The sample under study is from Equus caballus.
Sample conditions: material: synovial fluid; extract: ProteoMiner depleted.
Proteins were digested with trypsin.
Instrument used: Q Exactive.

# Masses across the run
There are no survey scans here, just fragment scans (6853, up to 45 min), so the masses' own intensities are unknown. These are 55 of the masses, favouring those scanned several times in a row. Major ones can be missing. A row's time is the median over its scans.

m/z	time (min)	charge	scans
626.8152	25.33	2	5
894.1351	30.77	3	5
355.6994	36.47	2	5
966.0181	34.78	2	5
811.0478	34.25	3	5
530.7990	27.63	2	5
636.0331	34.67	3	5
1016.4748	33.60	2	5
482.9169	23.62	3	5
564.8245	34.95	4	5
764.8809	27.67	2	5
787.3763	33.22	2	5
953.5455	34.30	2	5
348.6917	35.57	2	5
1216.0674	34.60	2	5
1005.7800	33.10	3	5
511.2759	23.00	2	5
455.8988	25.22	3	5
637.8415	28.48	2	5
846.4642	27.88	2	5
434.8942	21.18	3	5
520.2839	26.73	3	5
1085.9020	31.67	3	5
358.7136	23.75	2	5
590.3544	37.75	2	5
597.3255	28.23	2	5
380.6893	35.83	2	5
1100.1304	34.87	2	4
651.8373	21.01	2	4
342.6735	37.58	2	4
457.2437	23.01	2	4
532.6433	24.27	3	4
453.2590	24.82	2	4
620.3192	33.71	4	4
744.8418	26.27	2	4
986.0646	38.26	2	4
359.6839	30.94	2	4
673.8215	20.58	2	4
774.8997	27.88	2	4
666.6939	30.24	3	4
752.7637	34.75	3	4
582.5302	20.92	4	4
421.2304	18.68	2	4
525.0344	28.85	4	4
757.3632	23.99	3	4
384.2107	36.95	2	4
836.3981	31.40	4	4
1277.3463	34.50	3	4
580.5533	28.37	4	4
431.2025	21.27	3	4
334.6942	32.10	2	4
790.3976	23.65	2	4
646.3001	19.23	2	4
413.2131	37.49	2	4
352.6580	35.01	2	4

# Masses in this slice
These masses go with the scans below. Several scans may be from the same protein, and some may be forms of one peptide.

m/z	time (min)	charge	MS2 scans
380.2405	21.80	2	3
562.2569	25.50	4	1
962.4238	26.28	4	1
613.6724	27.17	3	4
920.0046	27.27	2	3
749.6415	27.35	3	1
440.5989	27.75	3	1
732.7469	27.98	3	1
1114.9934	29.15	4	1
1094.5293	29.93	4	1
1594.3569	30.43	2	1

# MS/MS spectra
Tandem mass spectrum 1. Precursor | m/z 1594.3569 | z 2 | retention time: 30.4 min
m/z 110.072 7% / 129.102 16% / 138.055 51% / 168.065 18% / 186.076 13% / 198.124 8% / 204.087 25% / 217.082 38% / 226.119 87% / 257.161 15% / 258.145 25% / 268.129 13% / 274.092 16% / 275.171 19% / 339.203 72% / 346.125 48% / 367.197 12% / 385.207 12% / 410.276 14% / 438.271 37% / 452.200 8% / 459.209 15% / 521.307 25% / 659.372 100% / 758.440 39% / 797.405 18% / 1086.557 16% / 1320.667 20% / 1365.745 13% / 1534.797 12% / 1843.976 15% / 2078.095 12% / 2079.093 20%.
Annotated peaks:
275.17  y_2 +QK
659.37  y_6
758.44  y_7 +V
1843.98  y_17
2078.10  y_19 +PH
217.08  b_2 +TD
346.13  b_3 +E
459.21  b_4 +L
797.41  b_7 +PQL
129.10  y_1-18
257.16  y_2-18
258.15  y_2-17
198.12  int. PQ-28
226.12  int. PQ
339.20  int. LPQ
385.21  int. VPST
438.27  int. PQLV
110.07  imm. H
2079.09  y_19 M+1
Suggested sequence: TDELPQLVTLPHPNLHGPEILDVPSTVQK
Confidence in the match: 90%

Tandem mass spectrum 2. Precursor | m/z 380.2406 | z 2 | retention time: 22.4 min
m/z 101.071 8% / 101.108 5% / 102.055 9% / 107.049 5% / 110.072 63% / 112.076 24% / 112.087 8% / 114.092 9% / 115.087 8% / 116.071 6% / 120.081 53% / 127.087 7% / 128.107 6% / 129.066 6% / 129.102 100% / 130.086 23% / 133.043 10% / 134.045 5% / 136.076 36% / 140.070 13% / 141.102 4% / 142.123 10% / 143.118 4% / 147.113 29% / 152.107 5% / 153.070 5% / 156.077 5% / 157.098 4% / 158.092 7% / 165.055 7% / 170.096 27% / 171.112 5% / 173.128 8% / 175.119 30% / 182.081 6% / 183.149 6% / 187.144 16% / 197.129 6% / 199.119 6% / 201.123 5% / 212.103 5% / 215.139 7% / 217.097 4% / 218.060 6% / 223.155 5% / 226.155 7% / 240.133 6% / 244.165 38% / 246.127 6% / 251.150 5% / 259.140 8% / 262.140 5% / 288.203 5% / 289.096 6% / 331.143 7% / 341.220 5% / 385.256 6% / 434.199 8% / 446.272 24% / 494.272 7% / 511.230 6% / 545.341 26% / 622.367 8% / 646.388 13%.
Annotated peaks:
175.12  y_1 +R
446.27  y_4 +GLT
545.34  y_5 +V
646.39  y_6 +T
215.14  b_2 +LT
158.09  y_1-17
259.14  y_2-17
197.13  b_2-18
187.14  a_2
112.09  imm. R-17
Suggested sequence: LTVGLTR
Confidence in the match: 95%

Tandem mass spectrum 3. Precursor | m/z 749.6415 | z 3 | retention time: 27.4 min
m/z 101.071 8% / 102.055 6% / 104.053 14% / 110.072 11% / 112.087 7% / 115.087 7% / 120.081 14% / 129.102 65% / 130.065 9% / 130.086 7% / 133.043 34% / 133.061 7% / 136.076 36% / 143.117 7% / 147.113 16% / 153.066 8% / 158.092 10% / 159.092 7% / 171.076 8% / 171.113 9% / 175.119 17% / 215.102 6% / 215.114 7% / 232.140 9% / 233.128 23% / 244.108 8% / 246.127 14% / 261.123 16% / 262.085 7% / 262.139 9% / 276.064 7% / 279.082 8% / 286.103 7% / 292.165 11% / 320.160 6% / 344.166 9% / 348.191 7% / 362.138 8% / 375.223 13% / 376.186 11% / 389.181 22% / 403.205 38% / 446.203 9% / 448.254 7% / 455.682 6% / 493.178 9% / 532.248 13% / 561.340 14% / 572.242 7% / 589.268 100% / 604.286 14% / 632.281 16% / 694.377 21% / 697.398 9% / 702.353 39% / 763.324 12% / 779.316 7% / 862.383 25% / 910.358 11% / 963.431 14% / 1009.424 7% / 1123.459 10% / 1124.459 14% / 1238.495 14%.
Annotated peaks:
175.12  y_1 +R
232.14  y_2 +G
403.21  y_4 +GN
532.25  y_5 +E
589.27  y_6 +G
702.35  y_7 +L
862.38  y_8 +C[Carbamidomethyl]
963.43  y_9 +T
1123.46  y_10 +C[Carbamidomethyl]
1238.50  y_11 +D
261.12  b_2 +PY
389.18  b_3 +Q
446.20  b_4 +G
632.28  b_5 +W
763.32  b_6 +M
910.36  b_7 +M[Oxidation]
1009.42  b_8 +V
1124.46  b_9 +D
158.09  y_1-17
215.11  y_2-17
572.24  y_6-17
233.13  a_2
604.29  a_5
143.12  int. LG-28
171.11  int. LG
215.10  int. VD
244.11  int. GW
262.09  int. C[Carbamidomethyl]T
276.06  int. DC[Carbamidomethyl]
279.08  int. MM[Oxidation]
362.14  int. M[Oxidation]VD
493.18  int. MM[Oxidation]VD
101.07  imm. Q
102.06  imm. E
104.05  imm. M
112.09  imm. R-17
133.04  imm. C(cam)
136.08  imm. Y
159.09  imm. W
Suggested sequence: PYQGWMM[Oxidation]VDC[Carbamidomethyl]TC[Carbamidomethyl]LGEGNGR
Confidence in the match: 60%
Could also be: PYQGWM[Oxidation]MVDC[Carbamidomethyl]TC[Carbamidomethyl]LGEGNGR 35%
The fragments leave the site open.

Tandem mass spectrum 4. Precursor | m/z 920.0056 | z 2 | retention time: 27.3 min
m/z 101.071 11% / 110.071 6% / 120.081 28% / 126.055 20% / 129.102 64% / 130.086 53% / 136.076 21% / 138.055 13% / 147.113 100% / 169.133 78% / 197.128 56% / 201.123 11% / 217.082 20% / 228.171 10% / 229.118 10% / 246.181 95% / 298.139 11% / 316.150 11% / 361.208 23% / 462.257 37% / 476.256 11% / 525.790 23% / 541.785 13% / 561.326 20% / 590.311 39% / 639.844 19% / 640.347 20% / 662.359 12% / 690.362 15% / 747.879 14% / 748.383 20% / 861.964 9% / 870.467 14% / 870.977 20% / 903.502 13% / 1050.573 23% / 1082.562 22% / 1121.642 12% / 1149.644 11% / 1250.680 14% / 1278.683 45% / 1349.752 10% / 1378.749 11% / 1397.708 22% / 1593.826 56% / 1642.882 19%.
Annotated peaks:
147.11  y_1 +K
246.18  y_2 +V
361.21  y_3 +D
462.26  y_4 +T
561.33  y_5 +V
690.36  y_6 +E
1642.88  y_14
870.47  y_15^2+ +P
197.13  b_2 +VP
662.36  b_6
903.50  b_8 +LQ
1050.57  b_9 +F
525.79  b_9^2+
1149.64  b_10 +V
1278.68  b_11 +E
639.84  b_11^2+
1593.83  b_14 +VTD
129.10  y_1-18
130.09  y_1-17
228.17  y_2-18
861.96  y_15-17^2+
169.13  a_2
1121.64  a_10
1250.68  a_11
201.12  int. VT
217.08  int. TD
229.12  int. DL
298.14  int. VTD-18
316.15  int. VTD
101.07  imm. Q
120.08  imm. F
640.35  b_11^2+ M+1
Suggested sequence: VPPPRDLQFVEVTDVK
Confidence in the match: 99%

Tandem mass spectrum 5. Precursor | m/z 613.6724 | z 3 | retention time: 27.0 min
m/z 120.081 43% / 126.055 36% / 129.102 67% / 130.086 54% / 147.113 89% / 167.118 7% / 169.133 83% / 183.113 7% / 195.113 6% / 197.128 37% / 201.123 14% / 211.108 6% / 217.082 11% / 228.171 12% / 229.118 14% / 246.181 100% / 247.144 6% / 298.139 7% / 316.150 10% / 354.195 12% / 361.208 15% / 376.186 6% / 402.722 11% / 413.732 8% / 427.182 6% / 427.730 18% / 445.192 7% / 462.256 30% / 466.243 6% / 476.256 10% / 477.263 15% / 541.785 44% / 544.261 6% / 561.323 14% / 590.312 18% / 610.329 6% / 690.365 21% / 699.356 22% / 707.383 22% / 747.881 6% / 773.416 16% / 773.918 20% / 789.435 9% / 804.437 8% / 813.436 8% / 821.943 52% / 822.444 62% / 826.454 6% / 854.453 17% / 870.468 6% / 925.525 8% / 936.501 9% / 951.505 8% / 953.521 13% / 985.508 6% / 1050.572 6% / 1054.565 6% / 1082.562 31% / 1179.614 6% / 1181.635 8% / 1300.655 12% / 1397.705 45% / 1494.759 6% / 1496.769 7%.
The same neutral mass as scan 4, in a different charge state and at about the same time. Recurring here: scan 4's b_9, y_1, y_2, y_3, y_4, y_5, y_6 and y_15^2+.
Annotated peaks:
147.11  y_1 +K
246.18  y_2 +V
361.21  y_3 +D
462.26  y_4 +T
561.32  y_5 +V
690.37  y_6 +E
789.44  y_7 +V
936.50  y_8 +F
773.42  y_13^2+
821.94  y_14^2+ +P
870.47  y_15^2+ +P
197.13  b_2 +VP
1050.57  b_9
129.10  y_1-18
130.09  y_1-17
228.17  y_2-18
813.44  y_14-17^2+
169.13  a_2
167.12  int. PP-28
183.11  int. VT-18
195.11  int. PP
201.12  int. VT
217.08  int. TD
229.12  int. DL
247.14  int. FV
298.14  int. VTD-18
316.15  int. VTD
376.19  int. FVE
445.19  int. EVTD
466.24  int. PPRD
610.33  int. PRDLQ
707.38  int. PPRDLQ
120.08  imm. F
773.92  y_13^2+ M+1
822.44  y_14^2+ M+1
Suggested sequence: VPPPRDLQFVEVTDVK
Confidence in the match: 99%

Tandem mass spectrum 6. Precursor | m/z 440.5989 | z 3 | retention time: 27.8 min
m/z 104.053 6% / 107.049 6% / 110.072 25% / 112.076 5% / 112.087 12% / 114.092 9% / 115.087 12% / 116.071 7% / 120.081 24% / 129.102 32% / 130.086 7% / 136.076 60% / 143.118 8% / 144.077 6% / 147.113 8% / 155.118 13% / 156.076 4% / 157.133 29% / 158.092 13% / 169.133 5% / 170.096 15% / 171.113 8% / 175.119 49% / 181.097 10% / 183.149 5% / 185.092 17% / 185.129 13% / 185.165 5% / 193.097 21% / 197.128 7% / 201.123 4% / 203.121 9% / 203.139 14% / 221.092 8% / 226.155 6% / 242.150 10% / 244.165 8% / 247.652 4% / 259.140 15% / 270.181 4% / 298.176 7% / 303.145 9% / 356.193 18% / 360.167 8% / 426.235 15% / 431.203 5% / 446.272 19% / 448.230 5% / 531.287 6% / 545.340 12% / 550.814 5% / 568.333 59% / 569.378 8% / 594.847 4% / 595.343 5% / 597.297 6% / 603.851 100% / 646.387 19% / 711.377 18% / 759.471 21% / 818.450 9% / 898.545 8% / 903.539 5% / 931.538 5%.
Compared with scan 2, this peptide measures about 560.31 Da heavier. Shared peaks include that scan's y_1, y_4, y_5 and y_6.
Annotated peaks:
175.12  y_1 +R
446.27  y_4 +GLT
545.34  y_5 +V
646.39  y_6 +T
759.47  y_7 +L
568.33  y_10^2+ +GYR
603.85  y_11^2+ +A
185.13  b_2 +IA
242.15  b_3 +G
931.54  b_9
158.09  y_1-17
259.14  y_2-17
898.55  y_8-17
594.85  y_11-18^2+
595.34  y_11-17^2+
157.13  a_2
903.54  a_9
143.12  int. GL-28
171.11  int. GL
193.10  int. GY-28
201.12  int. TV
221.09  int. GY
270.18  int. VGL
448.23  int. AGYR
112.09  imm. R-17
136.08  imm. Y
Suggested sequence: IAGYRLTVGLTR
Confidence in the match: 99%

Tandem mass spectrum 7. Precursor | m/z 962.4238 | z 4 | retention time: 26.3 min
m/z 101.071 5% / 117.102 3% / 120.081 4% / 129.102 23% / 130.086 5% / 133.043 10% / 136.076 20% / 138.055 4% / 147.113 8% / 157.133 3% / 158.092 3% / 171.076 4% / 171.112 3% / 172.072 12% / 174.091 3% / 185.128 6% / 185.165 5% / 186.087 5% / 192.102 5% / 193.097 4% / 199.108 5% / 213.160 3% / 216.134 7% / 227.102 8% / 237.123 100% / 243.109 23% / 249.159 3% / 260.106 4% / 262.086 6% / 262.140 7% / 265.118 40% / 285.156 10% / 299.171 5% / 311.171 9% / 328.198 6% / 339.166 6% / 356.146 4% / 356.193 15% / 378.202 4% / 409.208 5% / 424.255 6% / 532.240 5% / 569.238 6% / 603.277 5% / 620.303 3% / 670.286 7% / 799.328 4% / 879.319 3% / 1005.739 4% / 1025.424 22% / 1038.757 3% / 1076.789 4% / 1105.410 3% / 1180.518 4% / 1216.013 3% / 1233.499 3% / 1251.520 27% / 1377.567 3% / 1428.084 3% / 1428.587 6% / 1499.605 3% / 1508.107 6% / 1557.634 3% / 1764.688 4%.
Annotated peaks:
147.11  y_1 +K
262.14  y_2 +D
409.21  y_3 +F
569.24  y_4 +C[Carbamidomethyl]
670.29  y_5 +T
799.33  y_6 +E
1025.42  y_8 +PE
1251.52  y_10 +PE
1216.01  y_21^2+
1377.57  y_23^2+ +C[Carbamidomethyl]Y
1428.08  y_24^2+ +T
1508.11  y_25^2+ +C[Carbamidomethyl]
1005.74  y_25^3+
1557.63  y_26^2+ +V
1038.76  y_26^3+
265.12  b_2 +TY
378.20  b_3 +L
620.30  b_6 +GNA
129.10  y_1-18
130.09  y_1-17
1233.50  y_10-18
532.24  b_5-17
603.28  b_6-17
237.12  a_2
157.13  int. AL-28
158.09  int. NA-28
171.11  int. LG
172.07  int. GN
185.13  int. AL
185.17  int. LV-28
186.09  int. NA
199.11  int. PE-28
213.16  int. LV
216.13  int. SK
227.10  int. PE
243.11  int. GNA
260.11  int. VC[Carbamidomethyl]
262.09  int. C[Carbamidomethyl]T
285.16  int. LGN
299.17  int. NAL
356.15  int. EPE
356.19  int. LGNA
120.08  imm. F
133.04  imm. C(cam)
136.08  imm. Y
1428.59  y_24^2+ M+1
Suggested sequence: TYLGNALVC[Carbamidomethyl]TC[Carbamidomethyl]YGGSRGFNC[Carbamidomethyl]ESKPEPEETC[Carbamidomethyl]FDK
Confidence in the match: 99%

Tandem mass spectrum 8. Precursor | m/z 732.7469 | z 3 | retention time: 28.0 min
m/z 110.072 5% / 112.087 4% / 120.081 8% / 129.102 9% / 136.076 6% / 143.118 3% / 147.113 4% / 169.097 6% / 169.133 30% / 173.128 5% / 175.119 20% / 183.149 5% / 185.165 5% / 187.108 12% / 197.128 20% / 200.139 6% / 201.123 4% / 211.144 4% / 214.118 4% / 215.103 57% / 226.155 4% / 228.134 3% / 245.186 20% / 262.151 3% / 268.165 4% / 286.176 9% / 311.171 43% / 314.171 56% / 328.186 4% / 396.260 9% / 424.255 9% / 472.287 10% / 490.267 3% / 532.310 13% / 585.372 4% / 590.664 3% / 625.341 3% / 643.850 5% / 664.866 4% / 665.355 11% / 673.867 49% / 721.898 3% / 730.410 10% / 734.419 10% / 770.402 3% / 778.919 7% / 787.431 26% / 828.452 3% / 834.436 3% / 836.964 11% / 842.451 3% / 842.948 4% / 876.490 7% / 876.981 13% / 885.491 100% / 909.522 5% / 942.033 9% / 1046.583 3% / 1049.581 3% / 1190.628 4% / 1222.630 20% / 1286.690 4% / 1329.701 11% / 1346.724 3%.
Annotated peaks:
175.12  y_1 +R
262.15  y_2 +S
472.29  y_4 +PI
585.37  y_5 +L
532.31  y_9^2+
625.34  y_11^2+ +GE
1346.72  y_12 +P
673.87  y_12^2+
730.41  y_13^2+ +L
787.43  y_14^2+ +N
836.96  y_15^2+ +V
885.49  y_16^2+ +P
942.03  y_17^2+ +L
215.10  b_2 +VD
314.17  b_3 +V
228.13  y_4-17^2+
909.52  y_8-17
1046.58  y_9-17
1329.70  y_12-17
664.87  y_12-18^2+
665.36  y_12-17^2+
721.90  y_13-17^2+
778.92  y_14-17^2+
828.45  y_15-17^2+
876.49  y_16-18^2+
876.98  y_16-17^2+
187.11  a_2
286.18  a_3
169.13  int. PV-28
173.13  int. IS-28
183.15  int. LP-28
197.13  int. PV
201.12  int. IS
211.14  int. LP
214.12  int. VN
268.17  int. LPG
311.17  int. PVN
328.19  int. DVL
424.26  int. LPVN
110.07  imm. H
112.09  imm. R-17
Suggested sequence: VDVLPVNLPGEHGQRLPISR
Confidence in the match: 99%

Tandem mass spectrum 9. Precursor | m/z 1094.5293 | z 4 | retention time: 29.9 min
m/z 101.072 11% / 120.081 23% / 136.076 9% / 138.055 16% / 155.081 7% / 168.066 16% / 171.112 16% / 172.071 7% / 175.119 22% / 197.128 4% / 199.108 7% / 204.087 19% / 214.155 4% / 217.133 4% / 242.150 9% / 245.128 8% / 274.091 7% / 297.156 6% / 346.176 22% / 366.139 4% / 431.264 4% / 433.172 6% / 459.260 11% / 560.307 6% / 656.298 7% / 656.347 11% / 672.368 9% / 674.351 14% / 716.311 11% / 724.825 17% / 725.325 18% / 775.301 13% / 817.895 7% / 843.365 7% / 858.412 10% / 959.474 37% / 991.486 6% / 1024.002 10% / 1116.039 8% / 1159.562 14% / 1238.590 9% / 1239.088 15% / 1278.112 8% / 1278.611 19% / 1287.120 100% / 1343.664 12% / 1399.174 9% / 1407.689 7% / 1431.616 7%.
Annotated peaks:
175.12  y_1 +R
672.37  y_5
817.90  y_13^2+
959.47  y_16^2+ +PSV
1116.04  y_19^2+ +GQQ
1159.56  y_20^2+ +S
1238.59  y_22^2+ +GT
1287.12  y_23^2+ +P
858.41  y_23^3+
1343.66  y_24^2+ +L
1407.69  y_25^2+ +Q
199.11  b_2 +TP
346.18  b_3 +F
459.26  b_4 +I
560.31  b_5 +T
674.35  b_6 +N
991.49  b_9 +PGY
1278.11  y_23-18^2+
1278.61  y_23-17^2+
1399.17  y_25-17^2+
656.35  b_6-18
1431.62  b_14-17
171.11  a_2
431.26  a_4
155.08  int. PG
172.07  int. NG
214.16  int. IQ-28
217.13  int. PF-28
242.15  int. IQ
245.13  int. PF
433.17  int. PGYD
101.07  imm. Q
120.08  imm. F
136.08  imm. Y
1239.09  y_22^2+ M+1
Suggested sequence: TPFITNPGYDNGNGIQLPGTSGQQPSVGQQMIFEEHGFRR
Confidence in the match: 90%

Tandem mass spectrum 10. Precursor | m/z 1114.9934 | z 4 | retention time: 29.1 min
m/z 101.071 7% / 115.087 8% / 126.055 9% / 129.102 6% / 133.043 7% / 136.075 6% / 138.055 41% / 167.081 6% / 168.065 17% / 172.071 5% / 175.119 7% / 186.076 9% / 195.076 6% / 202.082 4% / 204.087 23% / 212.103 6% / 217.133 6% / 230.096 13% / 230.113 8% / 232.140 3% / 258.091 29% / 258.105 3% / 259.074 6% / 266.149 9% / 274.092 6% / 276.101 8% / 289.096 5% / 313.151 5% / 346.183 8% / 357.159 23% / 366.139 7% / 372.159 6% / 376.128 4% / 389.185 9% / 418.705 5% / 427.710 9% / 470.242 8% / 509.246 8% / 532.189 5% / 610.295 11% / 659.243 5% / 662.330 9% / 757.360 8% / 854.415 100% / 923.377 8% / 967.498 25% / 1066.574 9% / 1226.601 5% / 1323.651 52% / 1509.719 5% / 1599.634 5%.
Annotated peaks:
175.12  y_1 +R
232.14  y_2 +G
346.18  y_3 +N
509.25  y_4 +Y
610.30  y_5 +T
757.36  y_6 +F
854.42  y_7 +P
427.71  y_7^2+
967.50  y_8 +L
1066.57  y_9 +V
1226.60  y_10 +C[Carbamidomethyl]
1323.65  y_11 +P
662.33  y_11^2+
1509.72  y_13 +GE
276.10  b_2 +QM[Oxidation]
389.19  b_3 +L
923.38  b_7
418.71  y_7-18^2+
212.10  b_2-64
258.09  b_2-18
259.07  b_2-17
372.16  b_3-17
532.19  b_4-17
101.07  a_1
172.07  int. GN
202.08  int. NS
230.11  int. TQ
289.10  int. C[Carbamidomethyl]Q
357.16  int. PC[Carbamidomethyl]V
376.13  int. SC[Carbamidomethyl]Q
470.24  int. PC[Carbamidomethyl]VL
133.04  imm. C(cam)
136.08  imm. Y
Suggested sequence: QM[Oxidation]LC[Carbamidomethyl]TC[Carbamidomethyl]LGNGVSC[Carbamidomethyl]QETAVTQTYGGNSNGEPC[Carbamidomethyl]VLPFTYNGR
Confidence in the match: 90%

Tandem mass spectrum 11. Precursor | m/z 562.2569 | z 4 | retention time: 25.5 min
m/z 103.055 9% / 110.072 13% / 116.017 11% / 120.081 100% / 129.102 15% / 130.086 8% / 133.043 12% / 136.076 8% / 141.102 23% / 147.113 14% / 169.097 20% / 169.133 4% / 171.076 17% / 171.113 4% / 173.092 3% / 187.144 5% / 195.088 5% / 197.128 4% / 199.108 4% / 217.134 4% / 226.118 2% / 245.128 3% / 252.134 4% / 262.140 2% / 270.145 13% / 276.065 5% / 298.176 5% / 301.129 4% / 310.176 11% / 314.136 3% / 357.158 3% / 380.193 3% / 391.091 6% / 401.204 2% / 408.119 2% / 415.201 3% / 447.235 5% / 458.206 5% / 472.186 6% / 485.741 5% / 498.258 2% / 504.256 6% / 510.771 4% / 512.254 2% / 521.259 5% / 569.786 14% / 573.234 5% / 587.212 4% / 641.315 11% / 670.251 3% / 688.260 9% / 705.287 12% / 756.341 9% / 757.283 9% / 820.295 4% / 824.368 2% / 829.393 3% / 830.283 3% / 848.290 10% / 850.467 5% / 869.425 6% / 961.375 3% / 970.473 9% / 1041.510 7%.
Annotated peaks:
147.11  y_1 +K
310.18  y_2 +Y
447.24  y_3 +H
504.26  y_4 +G
641.32  y_5 +H
756.34  y_6 +D
869.43  y_7 +I
970.47  y_8 +T
485.74  y_8^2+
1041.51  y_9 +A
521.26  y_9^2+
569.79  y_10^2+ +P
380.19  y_10^3+
199.11  b_2 +TP
298.18  b_3 +V
458.21  b_4 +C[Carbamidomethyl]
573.23  b_5 +D
688.26  b_6 +D
848.29  b_7 +C[Carbamidomethyl]
961.38  b_8 +I
129.10  y_1-18
130.09  y_1-17
512.25  y_9-18^2+
670.25  b_6-18
830.28  b_7-18
171.11  a_2
820.30  a_7
141.10  int. PA-28
169.10  int. PA
169.13  int. PV-28
173.09  int. AT
195.09  int. HG
197.13  int. PV
217.13  int. FP-28
245.13  int. FP
252.13  int. PAT-18
270.15  int. PAT
276.07  int. C[Carbamidomethyl]D
301.13  int. HY
357.16  int. PVC[Carbamidomethyl]
391.09  int. C[Carbamidomethyl]DD
401.20  int. ATID
472.19  int. PVC[Carbamidomethyl]D
498.26  int. PATID
587.21  int. PVC[Carbamidomethyl]DD
110.07  imm. H
120.08  imm. F
133.04  imm. C(cam)
136.08  imm. Y
Suggested sequence: TPVC[Carbamidomethyl]DDC[Carbamidomethyl]IFPATIDHGHYK
Confidence in the match: 99%

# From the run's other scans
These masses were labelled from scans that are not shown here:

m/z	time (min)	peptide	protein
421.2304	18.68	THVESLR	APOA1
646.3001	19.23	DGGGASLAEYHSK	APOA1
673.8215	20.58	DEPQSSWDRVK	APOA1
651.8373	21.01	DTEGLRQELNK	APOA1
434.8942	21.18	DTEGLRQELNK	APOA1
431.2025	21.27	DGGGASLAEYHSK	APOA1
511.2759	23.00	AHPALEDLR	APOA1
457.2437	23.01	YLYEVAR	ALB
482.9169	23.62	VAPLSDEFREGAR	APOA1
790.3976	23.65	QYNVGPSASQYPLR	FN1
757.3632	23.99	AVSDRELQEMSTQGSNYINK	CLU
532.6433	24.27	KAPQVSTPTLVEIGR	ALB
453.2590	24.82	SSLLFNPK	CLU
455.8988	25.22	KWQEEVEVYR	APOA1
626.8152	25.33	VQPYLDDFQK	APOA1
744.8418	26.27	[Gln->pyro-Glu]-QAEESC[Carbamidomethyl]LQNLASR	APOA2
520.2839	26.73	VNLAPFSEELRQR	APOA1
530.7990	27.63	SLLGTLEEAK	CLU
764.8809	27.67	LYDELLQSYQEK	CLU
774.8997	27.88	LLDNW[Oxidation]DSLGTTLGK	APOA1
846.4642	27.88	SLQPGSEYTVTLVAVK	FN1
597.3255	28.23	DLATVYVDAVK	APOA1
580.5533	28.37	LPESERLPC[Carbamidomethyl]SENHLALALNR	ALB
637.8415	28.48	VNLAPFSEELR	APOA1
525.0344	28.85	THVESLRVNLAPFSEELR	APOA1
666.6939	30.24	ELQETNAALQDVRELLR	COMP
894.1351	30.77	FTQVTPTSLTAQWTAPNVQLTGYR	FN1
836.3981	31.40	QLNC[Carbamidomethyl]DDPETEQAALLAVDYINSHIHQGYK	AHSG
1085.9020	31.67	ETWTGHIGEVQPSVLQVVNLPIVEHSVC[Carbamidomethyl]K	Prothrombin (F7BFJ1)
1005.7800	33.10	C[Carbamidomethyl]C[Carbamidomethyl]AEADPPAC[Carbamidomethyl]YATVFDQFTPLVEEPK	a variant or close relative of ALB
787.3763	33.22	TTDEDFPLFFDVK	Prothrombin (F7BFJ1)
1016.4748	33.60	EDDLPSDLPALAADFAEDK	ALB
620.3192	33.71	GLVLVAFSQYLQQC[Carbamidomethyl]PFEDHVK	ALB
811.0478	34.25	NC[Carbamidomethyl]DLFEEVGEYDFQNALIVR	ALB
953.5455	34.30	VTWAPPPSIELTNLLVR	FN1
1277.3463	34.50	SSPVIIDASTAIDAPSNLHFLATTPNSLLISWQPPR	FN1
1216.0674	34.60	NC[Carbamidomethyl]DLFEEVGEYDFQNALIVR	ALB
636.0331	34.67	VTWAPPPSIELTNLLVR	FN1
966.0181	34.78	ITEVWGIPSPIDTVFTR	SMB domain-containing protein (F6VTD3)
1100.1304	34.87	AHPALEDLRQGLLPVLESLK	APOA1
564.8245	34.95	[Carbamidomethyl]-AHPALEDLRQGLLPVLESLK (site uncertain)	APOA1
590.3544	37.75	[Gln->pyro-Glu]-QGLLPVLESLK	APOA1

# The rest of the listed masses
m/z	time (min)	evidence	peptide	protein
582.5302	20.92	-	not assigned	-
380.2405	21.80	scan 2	LTVGLTR	FN1
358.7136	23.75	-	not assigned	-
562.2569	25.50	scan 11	TPVC[Carbamidomethyl]DDC[Carbamidomethyl]IFPATIDHGHYK	C4BPA
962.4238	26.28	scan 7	TYLGNALVC[Carbamidomethyl]TC[Carbamidomethyl]YGGSRGFNC[Carbamidomethyl]ESKPEPEETC[Carbamidomethyl]FDK	FN1
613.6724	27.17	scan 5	VPPPRDLQFVEVTDVK	FN1
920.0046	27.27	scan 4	VPPPRDLQFVEVTDVK	FN1
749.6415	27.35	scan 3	PYQGWMM[Oxidation]VDC[Carbamidomethyl]TC[Carbamidomethyl]LGEGNGR (site uncertain)	FN1
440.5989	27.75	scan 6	IAGYRLTVGLTR	FN1
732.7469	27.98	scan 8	VDVLPVNLPGEHGQRLPISR	FN1
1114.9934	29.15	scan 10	QM[Oxidation]LC[Carbamidomethyl]TC[Carbamidomethyl]LGNGVSC[Carbamidomethyl]QETAVTQTYGGNSNGEPC[Carbamidomethyl]VLPFTYNGR	FN1
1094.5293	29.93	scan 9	TPFITNPGYDNGNGIQLPGTSGQQPSVGQQMIFEEHGFRR	FN1
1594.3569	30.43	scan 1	TDELPQLVTLPHPNLHGPEILDVPSTVQK	FN1
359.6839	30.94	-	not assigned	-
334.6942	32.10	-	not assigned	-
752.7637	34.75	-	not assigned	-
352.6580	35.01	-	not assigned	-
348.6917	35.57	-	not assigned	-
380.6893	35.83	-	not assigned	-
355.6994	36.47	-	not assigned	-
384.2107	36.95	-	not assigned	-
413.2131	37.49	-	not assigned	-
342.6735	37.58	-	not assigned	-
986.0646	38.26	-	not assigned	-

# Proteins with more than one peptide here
- Scans 1, 2, 3, 4, 5, 6, 7, 8, 9 and 10: 9 peptides of Fibronectin (FN1, Q28377). These scans cover residues 68-100, 204-222, 330-369, 907-922, 939-958, 1024-1035 and 2082-2150 of its 2477 residues.